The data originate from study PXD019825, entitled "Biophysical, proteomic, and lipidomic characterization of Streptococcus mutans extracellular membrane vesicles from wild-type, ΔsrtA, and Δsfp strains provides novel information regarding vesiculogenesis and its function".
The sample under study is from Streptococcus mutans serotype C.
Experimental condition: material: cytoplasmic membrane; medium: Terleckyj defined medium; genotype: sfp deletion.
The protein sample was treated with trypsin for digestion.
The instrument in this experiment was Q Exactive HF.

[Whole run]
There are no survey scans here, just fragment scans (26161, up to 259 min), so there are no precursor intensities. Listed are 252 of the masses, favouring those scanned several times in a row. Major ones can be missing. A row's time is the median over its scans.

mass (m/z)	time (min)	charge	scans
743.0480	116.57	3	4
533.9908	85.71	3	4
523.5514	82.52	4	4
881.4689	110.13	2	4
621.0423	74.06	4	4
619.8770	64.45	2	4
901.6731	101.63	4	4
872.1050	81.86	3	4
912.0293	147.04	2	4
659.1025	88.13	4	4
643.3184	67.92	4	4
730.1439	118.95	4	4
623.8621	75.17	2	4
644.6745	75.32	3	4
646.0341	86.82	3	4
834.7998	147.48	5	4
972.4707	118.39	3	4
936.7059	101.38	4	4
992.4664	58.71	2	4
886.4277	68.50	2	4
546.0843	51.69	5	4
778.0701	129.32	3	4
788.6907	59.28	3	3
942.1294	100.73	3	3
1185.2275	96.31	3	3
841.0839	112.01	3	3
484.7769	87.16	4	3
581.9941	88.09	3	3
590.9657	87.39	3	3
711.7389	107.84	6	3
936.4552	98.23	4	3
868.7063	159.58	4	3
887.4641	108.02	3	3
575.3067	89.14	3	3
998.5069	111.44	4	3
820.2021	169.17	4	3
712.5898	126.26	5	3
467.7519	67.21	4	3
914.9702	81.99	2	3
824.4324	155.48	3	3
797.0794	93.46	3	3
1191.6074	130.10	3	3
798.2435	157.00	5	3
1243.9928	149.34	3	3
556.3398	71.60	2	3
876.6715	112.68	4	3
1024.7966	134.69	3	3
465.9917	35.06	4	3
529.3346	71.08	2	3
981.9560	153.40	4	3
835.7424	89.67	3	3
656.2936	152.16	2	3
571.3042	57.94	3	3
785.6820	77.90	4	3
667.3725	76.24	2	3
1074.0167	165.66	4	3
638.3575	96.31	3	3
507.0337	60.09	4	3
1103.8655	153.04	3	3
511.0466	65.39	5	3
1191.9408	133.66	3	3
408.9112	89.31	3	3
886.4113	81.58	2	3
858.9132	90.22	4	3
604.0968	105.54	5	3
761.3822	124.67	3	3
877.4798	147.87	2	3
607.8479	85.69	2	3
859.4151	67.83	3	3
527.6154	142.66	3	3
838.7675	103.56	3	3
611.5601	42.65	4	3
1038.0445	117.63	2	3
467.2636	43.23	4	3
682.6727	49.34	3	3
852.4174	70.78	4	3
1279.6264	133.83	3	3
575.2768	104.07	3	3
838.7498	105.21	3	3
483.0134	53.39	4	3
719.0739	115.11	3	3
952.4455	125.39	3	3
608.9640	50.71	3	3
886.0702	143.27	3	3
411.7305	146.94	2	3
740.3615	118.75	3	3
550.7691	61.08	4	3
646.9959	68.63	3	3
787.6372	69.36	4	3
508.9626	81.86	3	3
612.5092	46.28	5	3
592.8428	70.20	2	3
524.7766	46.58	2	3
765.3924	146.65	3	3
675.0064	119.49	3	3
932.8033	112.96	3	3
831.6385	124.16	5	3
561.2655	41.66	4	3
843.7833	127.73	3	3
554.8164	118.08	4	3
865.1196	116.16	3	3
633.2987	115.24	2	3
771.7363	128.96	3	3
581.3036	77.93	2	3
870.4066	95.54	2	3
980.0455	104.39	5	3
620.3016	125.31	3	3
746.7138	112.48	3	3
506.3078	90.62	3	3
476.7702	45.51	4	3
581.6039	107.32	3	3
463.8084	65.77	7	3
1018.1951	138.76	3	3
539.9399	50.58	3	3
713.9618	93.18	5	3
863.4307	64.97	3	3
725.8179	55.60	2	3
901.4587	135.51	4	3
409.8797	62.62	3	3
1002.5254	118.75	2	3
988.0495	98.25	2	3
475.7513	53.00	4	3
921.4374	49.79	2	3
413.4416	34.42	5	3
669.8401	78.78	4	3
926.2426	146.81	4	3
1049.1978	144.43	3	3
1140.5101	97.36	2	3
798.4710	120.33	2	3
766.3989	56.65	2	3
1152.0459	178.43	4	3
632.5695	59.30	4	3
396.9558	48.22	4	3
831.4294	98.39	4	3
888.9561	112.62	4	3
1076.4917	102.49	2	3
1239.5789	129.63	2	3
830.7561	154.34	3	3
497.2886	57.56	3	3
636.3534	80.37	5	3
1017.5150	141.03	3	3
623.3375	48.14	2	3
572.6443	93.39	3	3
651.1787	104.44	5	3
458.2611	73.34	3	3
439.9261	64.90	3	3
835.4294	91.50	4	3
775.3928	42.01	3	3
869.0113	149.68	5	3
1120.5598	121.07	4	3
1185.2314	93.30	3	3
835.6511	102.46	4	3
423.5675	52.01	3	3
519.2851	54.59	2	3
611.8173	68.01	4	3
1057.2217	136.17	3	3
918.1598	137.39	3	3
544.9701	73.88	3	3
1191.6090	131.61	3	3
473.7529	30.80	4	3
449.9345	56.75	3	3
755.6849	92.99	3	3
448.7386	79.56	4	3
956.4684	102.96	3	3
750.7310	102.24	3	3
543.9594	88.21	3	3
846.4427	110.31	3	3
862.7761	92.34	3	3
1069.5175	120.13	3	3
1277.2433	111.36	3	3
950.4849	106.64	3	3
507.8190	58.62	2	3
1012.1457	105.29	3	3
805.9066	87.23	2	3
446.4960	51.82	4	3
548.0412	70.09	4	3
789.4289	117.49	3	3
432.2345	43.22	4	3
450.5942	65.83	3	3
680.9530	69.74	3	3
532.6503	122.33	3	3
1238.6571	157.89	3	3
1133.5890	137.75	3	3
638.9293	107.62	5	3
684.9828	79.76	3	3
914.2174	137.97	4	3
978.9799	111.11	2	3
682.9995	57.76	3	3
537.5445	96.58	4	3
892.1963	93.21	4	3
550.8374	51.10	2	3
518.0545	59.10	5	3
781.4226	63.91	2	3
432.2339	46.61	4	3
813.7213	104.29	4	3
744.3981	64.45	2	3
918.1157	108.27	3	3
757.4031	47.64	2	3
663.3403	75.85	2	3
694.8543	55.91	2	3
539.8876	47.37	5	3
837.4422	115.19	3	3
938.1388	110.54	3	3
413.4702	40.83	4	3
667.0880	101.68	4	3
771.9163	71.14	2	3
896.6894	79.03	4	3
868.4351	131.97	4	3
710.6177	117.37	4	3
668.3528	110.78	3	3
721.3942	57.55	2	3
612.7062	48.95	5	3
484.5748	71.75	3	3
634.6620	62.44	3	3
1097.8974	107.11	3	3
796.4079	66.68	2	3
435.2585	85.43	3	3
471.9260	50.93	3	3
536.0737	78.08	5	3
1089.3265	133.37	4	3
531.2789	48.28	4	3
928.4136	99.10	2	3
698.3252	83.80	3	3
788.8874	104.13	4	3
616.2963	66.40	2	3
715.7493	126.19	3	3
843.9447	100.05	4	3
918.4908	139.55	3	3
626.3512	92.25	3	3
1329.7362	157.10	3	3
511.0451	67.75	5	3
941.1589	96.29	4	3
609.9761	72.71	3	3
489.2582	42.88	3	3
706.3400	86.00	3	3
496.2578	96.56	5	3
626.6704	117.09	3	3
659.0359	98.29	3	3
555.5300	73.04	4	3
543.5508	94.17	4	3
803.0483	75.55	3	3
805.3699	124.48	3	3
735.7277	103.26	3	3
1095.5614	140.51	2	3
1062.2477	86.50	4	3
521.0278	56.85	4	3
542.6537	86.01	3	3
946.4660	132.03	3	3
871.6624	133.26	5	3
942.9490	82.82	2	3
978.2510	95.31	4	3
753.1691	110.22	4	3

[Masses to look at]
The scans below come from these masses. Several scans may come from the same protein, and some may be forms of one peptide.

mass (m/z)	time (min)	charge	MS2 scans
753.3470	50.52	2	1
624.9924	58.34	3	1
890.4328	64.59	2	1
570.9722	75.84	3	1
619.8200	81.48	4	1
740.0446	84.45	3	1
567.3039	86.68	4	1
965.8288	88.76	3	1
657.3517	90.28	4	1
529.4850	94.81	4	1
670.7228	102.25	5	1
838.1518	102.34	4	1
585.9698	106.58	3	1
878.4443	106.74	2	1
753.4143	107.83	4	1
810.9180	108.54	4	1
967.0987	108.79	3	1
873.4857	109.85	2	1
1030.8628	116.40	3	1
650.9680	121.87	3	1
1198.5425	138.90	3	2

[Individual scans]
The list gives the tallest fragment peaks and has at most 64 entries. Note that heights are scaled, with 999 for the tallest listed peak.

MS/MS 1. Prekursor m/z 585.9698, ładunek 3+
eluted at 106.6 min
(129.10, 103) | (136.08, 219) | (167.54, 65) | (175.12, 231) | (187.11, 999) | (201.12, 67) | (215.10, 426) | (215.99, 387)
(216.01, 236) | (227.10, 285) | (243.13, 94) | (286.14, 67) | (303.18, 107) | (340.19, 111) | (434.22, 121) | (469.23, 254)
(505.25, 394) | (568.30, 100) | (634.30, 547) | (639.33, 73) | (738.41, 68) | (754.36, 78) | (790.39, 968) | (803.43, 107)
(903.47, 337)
Potential peptides: {"DVAPEIEVIGVEAMGAR": 0.99}
Source protein: L-threonine dehydratase (ilvA, A0AAX1K1M0)
Matched peaks:
a2	187.11
y8	790.39
y6	634.30
b2	215.10
y5	505.25
y9	903.47
PE internal	227.10
PEIE internal	469.23
y1	175.12
y4	434.22
PEI internal	340.19
y3	303.18
PEIEV internal	568.30
EI internal	243.13
b7	754.36
b3	286.14

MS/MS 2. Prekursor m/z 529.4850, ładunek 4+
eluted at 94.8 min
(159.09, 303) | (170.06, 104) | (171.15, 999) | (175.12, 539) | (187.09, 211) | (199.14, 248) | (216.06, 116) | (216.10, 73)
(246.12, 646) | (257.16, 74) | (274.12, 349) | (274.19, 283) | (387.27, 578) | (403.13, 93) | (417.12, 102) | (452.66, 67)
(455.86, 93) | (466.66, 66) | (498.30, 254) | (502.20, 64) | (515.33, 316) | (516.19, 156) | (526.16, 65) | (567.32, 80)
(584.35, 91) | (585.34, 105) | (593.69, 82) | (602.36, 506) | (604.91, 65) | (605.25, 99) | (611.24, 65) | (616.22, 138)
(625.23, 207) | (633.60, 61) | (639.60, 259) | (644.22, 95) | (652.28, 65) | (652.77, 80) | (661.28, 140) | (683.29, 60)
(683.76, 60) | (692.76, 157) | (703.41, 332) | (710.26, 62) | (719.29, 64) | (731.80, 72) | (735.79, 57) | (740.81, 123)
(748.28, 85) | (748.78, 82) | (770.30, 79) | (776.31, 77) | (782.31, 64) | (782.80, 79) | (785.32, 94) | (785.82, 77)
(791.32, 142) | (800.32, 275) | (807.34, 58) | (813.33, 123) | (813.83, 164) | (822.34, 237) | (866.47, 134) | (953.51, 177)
Potential peptides: {"VVSWYDNEMSYTSQLVR with a calcium ion in place of two protons (+37.947 Da) (unlocalised)": 0.90}
Source protein: Glyceraldehyde-3-phosphate dehydrogenase (gapC, Q8DVV3)
Matched peaks:
a2	171.15
SW-CO internal	246.12
y3	387.27
y1	175.12
y5	602.36
SW internal	274.12
y6	703.41
y4	515.33
W immonium	159.09
y2	274.19
y4-NH3	498.30
b2	199.14
y13(2+)	822.34
y8	953.51
y13-NH3(2+)	813.83
y7	866.47
y13-H2O(2+)	813.33
y12(2+)	740.81
y5-NH3	585.34
y5-H2O	584.35
y2-NH3	257.16
SQ internal	216.10
y12-H2O(2+)	731.80

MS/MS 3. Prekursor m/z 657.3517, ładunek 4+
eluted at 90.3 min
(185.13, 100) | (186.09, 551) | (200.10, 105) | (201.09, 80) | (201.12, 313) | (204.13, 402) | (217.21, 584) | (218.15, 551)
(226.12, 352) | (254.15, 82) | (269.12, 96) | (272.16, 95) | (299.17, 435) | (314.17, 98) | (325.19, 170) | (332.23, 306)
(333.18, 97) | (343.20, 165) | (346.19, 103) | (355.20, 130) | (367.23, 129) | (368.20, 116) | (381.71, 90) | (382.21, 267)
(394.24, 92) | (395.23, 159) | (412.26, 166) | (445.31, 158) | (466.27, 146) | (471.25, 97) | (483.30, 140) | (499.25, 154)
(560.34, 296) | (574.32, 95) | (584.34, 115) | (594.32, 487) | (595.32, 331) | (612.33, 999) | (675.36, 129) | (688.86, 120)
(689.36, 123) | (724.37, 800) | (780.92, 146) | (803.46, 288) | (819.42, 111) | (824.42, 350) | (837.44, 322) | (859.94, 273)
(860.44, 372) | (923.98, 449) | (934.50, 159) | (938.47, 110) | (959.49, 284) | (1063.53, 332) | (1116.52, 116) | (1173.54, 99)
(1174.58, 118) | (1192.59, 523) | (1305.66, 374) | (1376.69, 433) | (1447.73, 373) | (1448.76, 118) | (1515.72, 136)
Potential peptides: {"QGIIAEPAGAASIAALEEMKDDIKGK": 0.99}
Source protein: L-threonine dehydratase (ilvA, A0AAX1K1M0)
Matched peaks:
b6	612.33
y13(2+)	724.37
b2	186.09
y10	1192.59
b6-H2O	594.32
y18(2+)	923.98
b3	299.17
y12	1376.69
y2	204.13
y11	1305.66
y13	1447.73
y16(2+) 13C	860.44
PAG internal	226.12
y15(2+)	824.42
y9	1063.53
b6-NH3	595.32
b9	837.44
SI internal	201.12
y3	332.23
y5	560.34
y7	803.46
y19(2+)	959.49
y16(2+)	859.94
b4	412.26
AASI internal	343.20
b4-NH3	395.23
y8	934.50
y4	445.31
y14(2+)	780.92
b5-NH3	466.27
b5	483.30
y6	675.36
y12(2+) 13C	689.36
y12(2+)	688.86
y10-H2O	1174.58
a6	584.34
b9-H2O	819.42
AGA internal	200.10
IA internal	185.13
IAE internal	314.17
y5-NH3(2+)	272.16
b4-H2O	394.24
AE internal	201.09

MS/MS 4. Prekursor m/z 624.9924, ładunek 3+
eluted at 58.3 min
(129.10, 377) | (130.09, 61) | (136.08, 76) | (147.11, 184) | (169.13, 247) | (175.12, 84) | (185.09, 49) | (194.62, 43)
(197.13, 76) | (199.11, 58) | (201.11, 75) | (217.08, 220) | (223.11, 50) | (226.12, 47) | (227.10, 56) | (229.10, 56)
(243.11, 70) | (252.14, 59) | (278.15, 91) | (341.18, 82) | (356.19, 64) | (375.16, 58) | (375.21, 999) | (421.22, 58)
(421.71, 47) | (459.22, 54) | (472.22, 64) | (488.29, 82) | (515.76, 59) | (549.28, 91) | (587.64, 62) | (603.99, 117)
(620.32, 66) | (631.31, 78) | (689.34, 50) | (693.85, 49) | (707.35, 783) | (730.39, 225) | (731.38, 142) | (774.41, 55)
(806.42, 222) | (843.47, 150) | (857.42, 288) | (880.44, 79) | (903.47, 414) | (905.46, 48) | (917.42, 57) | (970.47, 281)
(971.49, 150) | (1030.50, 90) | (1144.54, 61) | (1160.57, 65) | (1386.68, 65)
Potential peptides: {"IPDKMKDAMLNQIPMK": 0.90}
Source protein: 3-oxoacyl-[acyl-carrier-protein] reductase (fabG, A0AAX1K2C8)
Matched peaks:
y3	375.21
y1-H2O	129.10
y6	730.39
y1	147.11
y7	843.47
y2	278.15
b9	1030.50
PDK internal	341.18
y4	488.29
y15(2+)	880.44
PDKM internal	472.22
LNQ internal	356.19
y1-NH3	130.09
b9(2+)	515.76
y13(2+)	774.41

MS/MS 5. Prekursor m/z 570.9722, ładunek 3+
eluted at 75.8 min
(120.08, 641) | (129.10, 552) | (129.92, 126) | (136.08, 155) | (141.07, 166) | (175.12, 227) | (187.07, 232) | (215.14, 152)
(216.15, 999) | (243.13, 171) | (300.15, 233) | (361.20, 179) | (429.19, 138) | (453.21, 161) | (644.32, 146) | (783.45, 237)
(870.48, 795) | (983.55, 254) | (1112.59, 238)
Potential peptides: {"ADIDALELSGSTHLLR": 0.90}
Source protein: Homoserine kinase (thrB, Q8DUG4)
Matched peaks:
y8	870.48
y9	983.55
y10	1112.59
y7	783.45
b3	300.15
b2	187.07
y1	175.12

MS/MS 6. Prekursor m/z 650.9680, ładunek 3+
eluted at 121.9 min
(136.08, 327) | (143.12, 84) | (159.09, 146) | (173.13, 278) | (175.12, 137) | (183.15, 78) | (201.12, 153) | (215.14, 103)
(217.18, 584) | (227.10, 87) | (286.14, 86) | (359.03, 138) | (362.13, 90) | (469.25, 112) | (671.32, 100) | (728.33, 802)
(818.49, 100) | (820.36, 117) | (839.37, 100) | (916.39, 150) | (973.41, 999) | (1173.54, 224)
Potential peptides: {"GDDYTIISIGGMGSDFFR": 0.90}
Source protein: ATP synthase gamma chain (atpG, P95788)
Matched peaks:
y9	973.41
y6	728.33
Y immonium	136.08
IS-CO internal	173.13
y11	1173.54
IS internal	201.12
y8	916.39
y1	175.12
y3	469.25
TI internal	215.14
y5	671.32

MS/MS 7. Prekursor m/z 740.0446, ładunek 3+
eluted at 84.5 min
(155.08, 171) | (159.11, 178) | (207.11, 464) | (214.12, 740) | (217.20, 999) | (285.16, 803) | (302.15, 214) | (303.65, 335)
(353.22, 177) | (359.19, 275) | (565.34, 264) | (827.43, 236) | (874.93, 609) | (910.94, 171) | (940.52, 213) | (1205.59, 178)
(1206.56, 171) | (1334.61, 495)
Potential peptides: {"VNAIAPGFIESDM[+15.9949]TERIPNK": 0.60}
Source protein: a variant or close relative of 3-oxoacyl-[acyl-carrier-protein] reductase (fabG, A0AAX1K2C8), if the peptide is right
Matched peaks:
b3	285.16
b2	214.12
PGF internal	302.15
y8-CH4SO	940.52
AIAP internal	353.22
y10	1206.56
y16(2+)	910.94

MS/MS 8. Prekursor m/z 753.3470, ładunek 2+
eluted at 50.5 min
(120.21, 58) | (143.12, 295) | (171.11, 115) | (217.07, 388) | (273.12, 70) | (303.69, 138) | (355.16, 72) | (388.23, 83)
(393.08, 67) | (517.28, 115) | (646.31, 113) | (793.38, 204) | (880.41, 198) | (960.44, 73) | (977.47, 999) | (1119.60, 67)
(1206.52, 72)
Potential peptides: {"GLEDNPSFEEVNR": 0.99}
Source protein: ATP synthase gamma chain (atpG, P95788)
Matched peaks:
y8	977.47
a2	143.12
y6	793.38
y7	880.41
b2	171.11
y4	517.28
y5	646.31
y3	388.23
y8-NH3	960.44

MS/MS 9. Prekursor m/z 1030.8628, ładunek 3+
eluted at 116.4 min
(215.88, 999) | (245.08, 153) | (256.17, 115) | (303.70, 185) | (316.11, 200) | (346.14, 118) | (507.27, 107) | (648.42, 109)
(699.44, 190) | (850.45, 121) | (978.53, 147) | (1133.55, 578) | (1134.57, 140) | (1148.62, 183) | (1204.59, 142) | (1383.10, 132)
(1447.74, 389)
Potential peptides: {"MVDEATEALGSVDILVNNAGITNDKLM[+15.9949]LK": 0.60}
Source protein: 3-oxoacyl-[acyl-carrier-protein] reductase (fabG, A0AAX1K2C8), if the peptide is right
Matched peaks:
y13	1447.74
DEA internal	316.11
y6-CH4SO	699.44
y10	1148.62
y8	978.53
b3	346.14
y5	648.42

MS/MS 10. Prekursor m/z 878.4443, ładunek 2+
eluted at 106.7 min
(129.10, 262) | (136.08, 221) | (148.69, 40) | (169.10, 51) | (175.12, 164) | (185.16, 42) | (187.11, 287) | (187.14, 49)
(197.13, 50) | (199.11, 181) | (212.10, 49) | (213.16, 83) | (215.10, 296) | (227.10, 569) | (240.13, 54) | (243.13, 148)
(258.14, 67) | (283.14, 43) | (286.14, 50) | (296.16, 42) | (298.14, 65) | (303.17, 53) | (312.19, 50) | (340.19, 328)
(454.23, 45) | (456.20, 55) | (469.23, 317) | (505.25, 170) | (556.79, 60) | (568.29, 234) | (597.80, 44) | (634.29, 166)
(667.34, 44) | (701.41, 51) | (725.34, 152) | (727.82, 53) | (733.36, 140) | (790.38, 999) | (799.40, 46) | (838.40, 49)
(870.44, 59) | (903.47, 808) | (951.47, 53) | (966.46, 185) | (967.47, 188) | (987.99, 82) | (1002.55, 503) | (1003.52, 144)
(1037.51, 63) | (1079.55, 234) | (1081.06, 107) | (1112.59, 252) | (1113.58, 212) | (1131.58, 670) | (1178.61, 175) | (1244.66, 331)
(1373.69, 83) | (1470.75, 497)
Same neutral mass as scan 1, in a different charge state and at about the same time. Shared peaks include that scan's b2, b3, y1, y3, y5, y6, y8 and y9.
Potential peptides: {"DVAPEIEVIGVEAMGAR": 0.90}
Source protein: L-threonine dehydratase (ilvA, A0AAX1K1M0)
Matched peaks:
y8	790.38
y9	903.47
y11	1131.58
PE internal	227.10
y10	1002.55
y14	1470.75
y12	1244.66
PEI internal	340.19
PEIE internal	469.23
b2	215.10
a2	187.11
PEIEV internal	568.29
y11-H2O	1113.58
PE-CO internal	199.11
y5	505.25
y6	634.29
y1	175.12
EI internal	243.13
y7	733.36
VI internal	213.16
a3	258.14
APE internal	298.14
y3	303.17
AP internal	169.10
b3	286.14
VI-CO internal	185.16

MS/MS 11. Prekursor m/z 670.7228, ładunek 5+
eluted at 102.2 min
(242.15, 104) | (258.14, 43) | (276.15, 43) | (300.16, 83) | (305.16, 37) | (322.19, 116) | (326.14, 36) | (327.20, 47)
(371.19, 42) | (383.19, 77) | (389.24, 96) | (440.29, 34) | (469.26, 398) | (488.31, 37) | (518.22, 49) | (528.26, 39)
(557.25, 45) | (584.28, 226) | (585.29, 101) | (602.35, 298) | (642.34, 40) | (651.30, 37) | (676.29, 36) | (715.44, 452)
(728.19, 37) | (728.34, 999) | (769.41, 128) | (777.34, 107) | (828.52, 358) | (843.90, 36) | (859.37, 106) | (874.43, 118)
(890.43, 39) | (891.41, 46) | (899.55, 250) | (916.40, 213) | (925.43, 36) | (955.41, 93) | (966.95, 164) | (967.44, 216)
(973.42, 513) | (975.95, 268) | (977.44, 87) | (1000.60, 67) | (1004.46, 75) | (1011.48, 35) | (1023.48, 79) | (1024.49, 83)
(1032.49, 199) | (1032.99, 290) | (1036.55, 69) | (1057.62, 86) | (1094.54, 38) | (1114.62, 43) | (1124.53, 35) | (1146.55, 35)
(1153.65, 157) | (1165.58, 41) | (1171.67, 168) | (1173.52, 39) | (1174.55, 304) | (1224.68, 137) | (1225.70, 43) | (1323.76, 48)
Relative to scan 6, this peptide measures about 1398.70 Da heavier. The peaks in common include scan 6's y3, y6, y8, y9 and y11.
Potential peptides: {"AVMDTIKDYHPKGDDYTIISIGGMGSDFFR": 0.98}
Source protein: ATP synthase gamma chain (atpG, P95788)
Matched peaks:
y6	728.34
y9	973.42
y3	469.26
b10	1174.55
b18(2+) 13C	1032.99
b17(2+)	975.95
y4	584.28
b17-NH3(2+)	967.44
y8	916.40
b18(2+)	1032.49
b17-H2O(2+)	966.95
b8	874.43
y2	322.19
y7	859.37
y9-H2O	955.41
b18-H2O(2+)	1023.48
b5	518.22
SIG internal	258.14
y11	1173.52
y2-NH3	305.16
PKGDDY internal	676.29
b16(2+)	925.43
b15(2+)	843.90
a10	1146.55

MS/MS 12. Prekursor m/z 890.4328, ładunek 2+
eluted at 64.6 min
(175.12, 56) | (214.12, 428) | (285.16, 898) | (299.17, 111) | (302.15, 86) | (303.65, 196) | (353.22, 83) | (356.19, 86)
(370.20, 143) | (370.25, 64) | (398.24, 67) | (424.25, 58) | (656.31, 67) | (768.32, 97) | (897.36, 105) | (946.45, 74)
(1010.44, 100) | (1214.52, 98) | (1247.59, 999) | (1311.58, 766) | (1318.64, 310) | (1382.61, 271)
Potential peptides: no peptide assigned

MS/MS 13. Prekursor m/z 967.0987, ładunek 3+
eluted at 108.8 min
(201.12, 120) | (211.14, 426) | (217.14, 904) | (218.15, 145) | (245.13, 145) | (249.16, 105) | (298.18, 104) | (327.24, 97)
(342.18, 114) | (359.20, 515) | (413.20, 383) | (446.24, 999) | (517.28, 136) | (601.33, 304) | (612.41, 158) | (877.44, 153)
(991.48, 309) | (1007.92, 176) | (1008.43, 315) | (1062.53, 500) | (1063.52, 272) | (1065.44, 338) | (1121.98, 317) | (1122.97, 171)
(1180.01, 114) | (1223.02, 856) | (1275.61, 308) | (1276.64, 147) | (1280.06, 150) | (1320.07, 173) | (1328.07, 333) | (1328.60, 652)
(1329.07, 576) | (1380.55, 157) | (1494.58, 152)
Potential peptides: {"MLPISDLDADEASEDNVANFELEPSR and a sodium ion in place of a proton (+21.982 Da), position not fixed by the fragments": 0.40}
Source protein: ATP synthase gamma chain (atpG, P95788), if the peptide is right
Matched peaks:
a2	217.14
y22(2+)	1223.02
y3	359.20
y9	1062.53
LP internal	211.14
PISD internal	413.20
y19(2+)	1065.44
y24(2+)	1328.07
y20(2+)	1121.98
y18(2+) 13C	1008.43
y8	991.48
y11	1275.61
y5	601.33
y18(2+)	1007.92
y7	877.44
b2	245.13
b3	342.18

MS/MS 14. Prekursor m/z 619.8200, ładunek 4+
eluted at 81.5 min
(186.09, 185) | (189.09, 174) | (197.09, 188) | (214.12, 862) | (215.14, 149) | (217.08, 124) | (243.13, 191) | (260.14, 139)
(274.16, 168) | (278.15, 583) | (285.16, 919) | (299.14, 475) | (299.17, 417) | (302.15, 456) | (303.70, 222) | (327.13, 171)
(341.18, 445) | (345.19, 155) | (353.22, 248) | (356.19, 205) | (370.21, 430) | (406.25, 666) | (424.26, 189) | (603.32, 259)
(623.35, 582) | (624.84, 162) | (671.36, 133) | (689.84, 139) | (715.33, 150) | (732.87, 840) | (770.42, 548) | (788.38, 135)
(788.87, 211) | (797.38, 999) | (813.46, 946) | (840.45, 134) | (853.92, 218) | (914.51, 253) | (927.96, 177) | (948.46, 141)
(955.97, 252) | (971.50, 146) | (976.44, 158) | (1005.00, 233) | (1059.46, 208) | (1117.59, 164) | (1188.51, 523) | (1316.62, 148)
Potential peptides: unassigned

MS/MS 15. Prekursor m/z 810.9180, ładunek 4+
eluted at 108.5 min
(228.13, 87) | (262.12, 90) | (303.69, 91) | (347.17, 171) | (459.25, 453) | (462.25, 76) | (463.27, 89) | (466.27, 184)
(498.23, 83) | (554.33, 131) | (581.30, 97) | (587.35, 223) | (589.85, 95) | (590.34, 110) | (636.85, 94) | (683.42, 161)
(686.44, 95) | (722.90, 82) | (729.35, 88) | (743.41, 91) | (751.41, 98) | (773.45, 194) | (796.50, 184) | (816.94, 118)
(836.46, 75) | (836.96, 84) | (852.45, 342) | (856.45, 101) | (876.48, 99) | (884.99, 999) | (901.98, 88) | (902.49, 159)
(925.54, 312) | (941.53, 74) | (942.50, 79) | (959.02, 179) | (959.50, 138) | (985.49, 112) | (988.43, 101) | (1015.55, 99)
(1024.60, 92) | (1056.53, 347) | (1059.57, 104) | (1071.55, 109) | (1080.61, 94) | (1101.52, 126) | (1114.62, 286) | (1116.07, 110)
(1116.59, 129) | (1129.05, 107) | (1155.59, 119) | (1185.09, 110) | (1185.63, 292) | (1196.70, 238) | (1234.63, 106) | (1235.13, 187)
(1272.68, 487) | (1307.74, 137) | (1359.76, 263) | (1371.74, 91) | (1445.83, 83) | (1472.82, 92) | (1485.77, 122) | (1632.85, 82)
Potential peptides: {"FAQAGANIVLN[+0.9840]GRSEISQDLVAEFKDYGVK": 0.30, "FAQAGANIVLNGRSEISQ[+0.9840]DLVAEFKDYGVK": 0.10}
Localization is not certain.
Source protein: 3-oxoacyl-[acyl-carrier-protein] reductase (fabG, A0AAX1K2C8), if the peptide is right
Matched peaks (best match):
y9	1056.53
y22(2+) 13C	1235.13
y4	466.27
b3	347.17
y10	1155.59
y8	985.49
y21(2+)	1185.09
y22(2+)	1234.63
y7	856.45
y5	581.30

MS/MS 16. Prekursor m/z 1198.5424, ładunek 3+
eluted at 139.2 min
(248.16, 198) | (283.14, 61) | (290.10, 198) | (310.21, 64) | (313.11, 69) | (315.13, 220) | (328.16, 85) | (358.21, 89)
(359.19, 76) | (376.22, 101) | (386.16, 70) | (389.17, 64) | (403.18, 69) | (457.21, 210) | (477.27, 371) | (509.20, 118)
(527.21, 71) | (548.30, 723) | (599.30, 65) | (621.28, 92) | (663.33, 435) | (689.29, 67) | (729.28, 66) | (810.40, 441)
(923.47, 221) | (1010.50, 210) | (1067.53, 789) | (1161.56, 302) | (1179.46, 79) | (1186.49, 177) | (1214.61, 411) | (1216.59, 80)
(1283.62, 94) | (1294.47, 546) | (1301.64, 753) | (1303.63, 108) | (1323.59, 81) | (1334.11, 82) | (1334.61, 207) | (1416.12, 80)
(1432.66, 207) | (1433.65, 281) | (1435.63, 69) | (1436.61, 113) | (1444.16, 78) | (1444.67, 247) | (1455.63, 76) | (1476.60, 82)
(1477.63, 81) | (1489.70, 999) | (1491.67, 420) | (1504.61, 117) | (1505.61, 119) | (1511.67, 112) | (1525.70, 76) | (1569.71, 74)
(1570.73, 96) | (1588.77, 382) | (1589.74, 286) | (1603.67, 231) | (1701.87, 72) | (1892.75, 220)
Potential peptides: {"AAANESYGYTEDPIVSSDIVGMSFGSLFDATQTK and a sodium ion in place of a proton (+21.982 Da), position not fixed by the fragments": 0.90}
Source protein: Glyceraldehyde-3-phosphate dehydrogenase (gapC, Q8DVV3)
Matched peaks:
y14	1489.70
y10	1067.53
y12	1301.64
y5	548.30
b12	1294.47
y7	810.40
y6	663.33
y11	1214.61
y15	1588.77
y4	477.27
y27(2+) 13C	1444.67
b15	1603.67
y8	923.47
ANE internal	315.13
b18	1892.75
b5	457.21
y9	1010.50
y25(2+) 13C	1334.61
y13	1432.66
y2	248.16
SSD internal	290.10
b14 13C	1505.61
b14	1504.61
y3	376.22
y15-H2O	1570.73
y24(2+)	1283.62
y3-H2O	358.21
b4	328.16
y25(2+)	1334.11
b11	1179.46
y27(2+)	1444.16
y28(2+)	1525.70
y3-NH3	359.19
y16	1701.87
b6-NH3	527.21
AANE internal	386.16
y27-NH3(2+)	1435.63
SSDI internal	403.18
b7-H2O	689.29
y11-NH3(2+)	599.30
VSSD internal	389.17
PIV internal	310.21

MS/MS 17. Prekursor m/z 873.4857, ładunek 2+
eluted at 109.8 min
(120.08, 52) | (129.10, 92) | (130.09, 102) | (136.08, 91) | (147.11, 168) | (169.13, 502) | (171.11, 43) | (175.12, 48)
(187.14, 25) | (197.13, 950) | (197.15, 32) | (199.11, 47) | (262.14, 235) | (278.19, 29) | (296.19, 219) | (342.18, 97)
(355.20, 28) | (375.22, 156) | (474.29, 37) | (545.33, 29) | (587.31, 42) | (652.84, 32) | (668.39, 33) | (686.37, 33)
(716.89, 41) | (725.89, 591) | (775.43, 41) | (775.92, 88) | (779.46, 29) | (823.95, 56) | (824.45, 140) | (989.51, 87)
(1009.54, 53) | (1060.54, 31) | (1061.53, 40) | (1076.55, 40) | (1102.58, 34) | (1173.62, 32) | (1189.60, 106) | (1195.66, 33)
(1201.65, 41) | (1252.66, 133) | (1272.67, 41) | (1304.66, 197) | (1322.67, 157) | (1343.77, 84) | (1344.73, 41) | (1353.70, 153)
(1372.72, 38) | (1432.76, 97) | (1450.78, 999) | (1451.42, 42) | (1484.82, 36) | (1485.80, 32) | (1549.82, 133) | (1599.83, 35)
Potential peptides: {"VPVPTGSVTELVAVLDK with a sodium ion in place of a proton (+21.982 Da); the site is not settled": 0.90}
Source protein: Glyceraldehyde-3-phosphate dehydrogenase (gapC, Q8DVV3)
Matched peaks:
y14	1450.78
b2	197.13
y14(2+)	725.89
a2	169.13
y2	262.14
b3	296.19
y1	147.11
y3	375.22
y13	1353.70
y12	1252.66
y15	1549.82
y1-NH3	130.09
y14-H2O	1432.76
y1-H2O	129.10
b10	989.51
y16(2+)	823.95
y9	1009.54
PT internal	199.11
VA internal	171.11
y14-H2O(2+)	716.89
b12	1201.65
y15(2+)	775.43
b13	1272.67
y4	474.29
b15	1484.82
b11	1102.58
y11	1195.66
y5	545.33
b3-H2O	278.19
VPTG internal	355.20

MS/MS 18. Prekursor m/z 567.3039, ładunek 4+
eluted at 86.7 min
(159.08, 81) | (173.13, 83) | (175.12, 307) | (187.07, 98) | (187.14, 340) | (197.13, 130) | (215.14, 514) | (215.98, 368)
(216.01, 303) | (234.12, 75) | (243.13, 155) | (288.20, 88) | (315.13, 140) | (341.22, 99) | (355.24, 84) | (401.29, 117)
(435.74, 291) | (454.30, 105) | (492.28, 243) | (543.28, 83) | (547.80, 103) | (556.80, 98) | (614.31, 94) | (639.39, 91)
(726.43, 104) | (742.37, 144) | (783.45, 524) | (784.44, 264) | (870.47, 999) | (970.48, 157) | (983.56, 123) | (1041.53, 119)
Relative to scan 5, this peptide measures about 555.29 Da heavier. The peaks in common include that scan's b2, y1, y7, y8 and y9.
Potential peptides: {"ADQIKADIDALELSGSTHLLR": 0.99}
Source protein: Homoserine kinase (thrB, Q8DUG4)
Matched peaks:
y8	870.47
y7	783.45
LE-CO internal	215.14
y1	175.12
y8(2+)	435.74
y9(2+)	492.28
b9	970.48
LE internal	243.13
b7	742.37
b3	315.13
y9	983.56
b10	1041.53
y3	401.29
y6	726.43
y10-H2O(2+)	547.80
b2	187.07
y10(2+)	556.80
y5	639.39
y2	288.20
a2	159.08

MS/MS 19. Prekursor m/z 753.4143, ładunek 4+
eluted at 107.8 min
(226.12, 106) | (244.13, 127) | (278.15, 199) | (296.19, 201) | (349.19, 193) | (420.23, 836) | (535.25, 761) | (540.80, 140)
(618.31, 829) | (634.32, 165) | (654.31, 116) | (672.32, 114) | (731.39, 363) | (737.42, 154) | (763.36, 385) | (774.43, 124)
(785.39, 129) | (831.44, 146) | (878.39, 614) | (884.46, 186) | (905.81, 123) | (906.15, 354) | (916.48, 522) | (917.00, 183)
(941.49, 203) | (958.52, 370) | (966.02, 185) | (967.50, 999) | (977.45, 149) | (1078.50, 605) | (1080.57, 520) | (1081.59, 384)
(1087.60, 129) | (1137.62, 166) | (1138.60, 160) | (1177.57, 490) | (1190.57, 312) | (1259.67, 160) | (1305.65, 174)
Potential peptides: {"VPVPTGSVTELVAVLDKKVTVDEVN[+0.9840]AAMK": 0.99}
Source protein: Glyceraldehyde-3-phosphate dehydrogenase (gapC, Q8DVV3)
Matched peaks:
b10	967.50
y4	420.23
y5	535.25
y8	878.39
y10	1078.50
y17(2+)	916.48
y11	1177.57
y7	763.36
y26(3+) 13C	906.15
b3	296.19
y2	278.15
y3	349.19
y18(2+)	966.02
y12	1305.65
y21(2+)	1137.62
y6	634.32
b8	737.42
y9	977.45
y15(2+)	831.44
DK internal	244.13
y26(3+)	905.81

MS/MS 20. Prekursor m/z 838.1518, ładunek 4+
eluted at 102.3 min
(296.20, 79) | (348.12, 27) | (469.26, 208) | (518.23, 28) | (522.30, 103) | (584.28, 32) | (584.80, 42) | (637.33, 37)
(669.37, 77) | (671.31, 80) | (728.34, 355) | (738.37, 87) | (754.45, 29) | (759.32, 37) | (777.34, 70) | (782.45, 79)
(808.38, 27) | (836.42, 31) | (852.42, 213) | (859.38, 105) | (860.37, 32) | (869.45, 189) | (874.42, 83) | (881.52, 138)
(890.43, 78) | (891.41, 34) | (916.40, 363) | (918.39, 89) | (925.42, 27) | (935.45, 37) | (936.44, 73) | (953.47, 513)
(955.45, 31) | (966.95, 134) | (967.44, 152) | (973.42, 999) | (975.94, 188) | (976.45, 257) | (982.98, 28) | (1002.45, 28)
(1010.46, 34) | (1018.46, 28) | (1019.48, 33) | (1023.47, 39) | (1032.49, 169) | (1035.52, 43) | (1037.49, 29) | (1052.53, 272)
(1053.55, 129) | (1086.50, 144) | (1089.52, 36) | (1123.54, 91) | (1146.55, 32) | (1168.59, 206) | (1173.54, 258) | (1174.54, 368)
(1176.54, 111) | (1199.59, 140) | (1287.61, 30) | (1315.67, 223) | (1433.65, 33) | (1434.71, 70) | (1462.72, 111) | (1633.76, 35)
Same neutral mass as scan 11, in a different charge state and at about the same time. Recurring here: scan 11's b18(2+), y3, y4, y6, y7, y8, y9 and y11.
Potential peptides: {"AVMDTIKDYHPKGDDYTIISIGGMGSDFFR": 0.99}
Source protein: ATP synthase gamma chain (atpG, P95788)
Matched peaks:
y9	973.42
b10	1174.54
y8	916.40
y6	728.34
y11	1173.54
b17(2+) 13C	976.45
y3	469.26
b17(2+)	975.94
b18(2+)	1032.49
b17-NH3(2+)	967.44
y10	1086.50
b17-H2O(2+)	966.95
y7	859.38
b20-H2O(2+)	1123.54
b8	874.42
y5	671.31
b18-H2O(2+)	1023.47
b9-H2O	1019.48
y4	584.28
b9	1037.49
b5	518.23
MDT internal	348.12
b16(2+)	925.42
Further peaks fit a co-eluting peptide: LGDRVQLVGDDFFVTNTDYLAR (3+, m/z 838.76): y4 522.30, y5 637.33, b6 669.37, y6 738.37, b7 782.45, y7 852.42, b8 881.52, y8 953.47, y9 1052.53, b11 1168.59, b12 1315.67, b13 1462.72

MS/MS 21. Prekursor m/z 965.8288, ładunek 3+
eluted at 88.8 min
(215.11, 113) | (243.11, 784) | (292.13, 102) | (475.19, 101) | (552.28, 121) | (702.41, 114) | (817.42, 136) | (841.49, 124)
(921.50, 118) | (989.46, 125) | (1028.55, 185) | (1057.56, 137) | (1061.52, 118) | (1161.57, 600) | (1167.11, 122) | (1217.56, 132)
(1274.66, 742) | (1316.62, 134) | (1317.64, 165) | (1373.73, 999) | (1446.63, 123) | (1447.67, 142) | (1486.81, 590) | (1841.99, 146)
Potential peptides: {"NGAYASYLSGAGPTVIVLTDQDKADQIK": 0.90}
Source protein: Homoserine kinase (thrB, Q8DUG4)
Matched peaks:
y12	1373.73
b3	243.11
y11	1274.66
y10	1161.57
y13	1486.81
y20(2+)	1028.55
y6	702.41
a3	215.11
GAY internal	292.13

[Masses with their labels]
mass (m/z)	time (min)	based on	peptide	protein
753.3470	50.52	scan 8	GLEDNPSFEEVNR	atpG
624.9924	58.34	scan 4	IPDKMKDAMLNQIPMK	fabG
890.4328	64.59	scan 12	unassigned	-
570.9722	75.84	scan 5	ADIDALELSGSTHLLR	thrB
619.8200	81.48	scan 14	unassigned	-
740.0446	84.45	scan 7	VNAIAPGFIESDM[+15.9949]TERIPNK (uncertain)	a variant or close relative of fabG, if the peptide is right
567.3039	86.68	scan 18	ADQIKADIDALELSGSTHLLR	thrB
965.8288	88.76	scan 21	NGAYASYLSGAGPTVIVLTDQDKADQIK	thrB
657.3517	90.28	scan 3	QGIIAEPAGAASIAALEEMKDDIKGK	ilvA
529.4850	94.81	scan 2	VVSWYDNEMSYTSQLVR plus a calcium ion in place of two protons (+37.947 Da), site not determined	gapC
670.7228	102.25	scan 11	AVMDTIKDYHPKGDDYTIISIGGMGSDFFR	atpG
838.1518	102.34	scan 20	AVMDTIKDYHPKGDDYTIISIGGMGSDFFR	atpG
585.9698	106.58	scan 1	DVAPEIEVIGVEAMGAR	ilvA
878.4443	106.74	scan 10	DVAPEIEVIGVEAMGAR	ilvA
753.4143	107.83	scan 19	VPVPTGSVTELVAVLDKKVTVDEVN[+0.9840]AAMK	gapC
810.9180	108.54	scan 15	FAQAGANIVLN[+0.9840]GRSEISQDLVAEFKDYGVK (only a guess)	fabG, if the peptide is right
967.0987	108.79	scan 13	MLPISDLDADEASEDNVANFELEPSR and a sodium ion in place of a proton (+21.982 Da), position not fixed by the fragments (only a guess)	atpG, if the peptide is right
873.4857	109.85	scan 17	VPVPTGSVTELVAVLDK and a sodium ion in place of a proton (+21.982 Da), position not fixed by the fragments	gapC
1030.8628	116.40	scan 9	MVDEATEALGSVDILVNNAGITNDKLM[+15.9949]LK (uncertain)	fabG, if the peptide is right
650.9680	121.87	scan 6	GDDYTIISIGGMGSDFFR	atpG
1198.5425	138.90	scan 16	AAANESYGYTEDPIVSSDIVGMSFGSLFDATQTK with a sodium ion in place of a proton (+21.982 Da); the site is not settled	gapC

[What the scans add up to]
- Scans 1, 3 and 10: 2 peptides of L-threonine dehydratase (ilvA, A0AAX1K1M0). These scans cover residues 198-214 and 277-302 of its 416 residues.
- Scans 2, 16, 17 and 19: 4 peptides of Glyceraldehyde-3-phosphate dehydrogenase (gapC, Q8DVV3). These scans cover residues 237-299 and 311-327 of its 337 residues.
- Scans 5, 18 and 21: 3 peptides of Homoserine kinase (thrB, Q8DUG4). These scans cover residues 234-277 of its 288 residues.
- Scans 6, 8, 11 and 20: 3 peptides of ATP synthase gamma chain (atpG, P95788). These scans cover residues 101-130 and 142-154 of its 292 residues. Scan 13 may belong here too.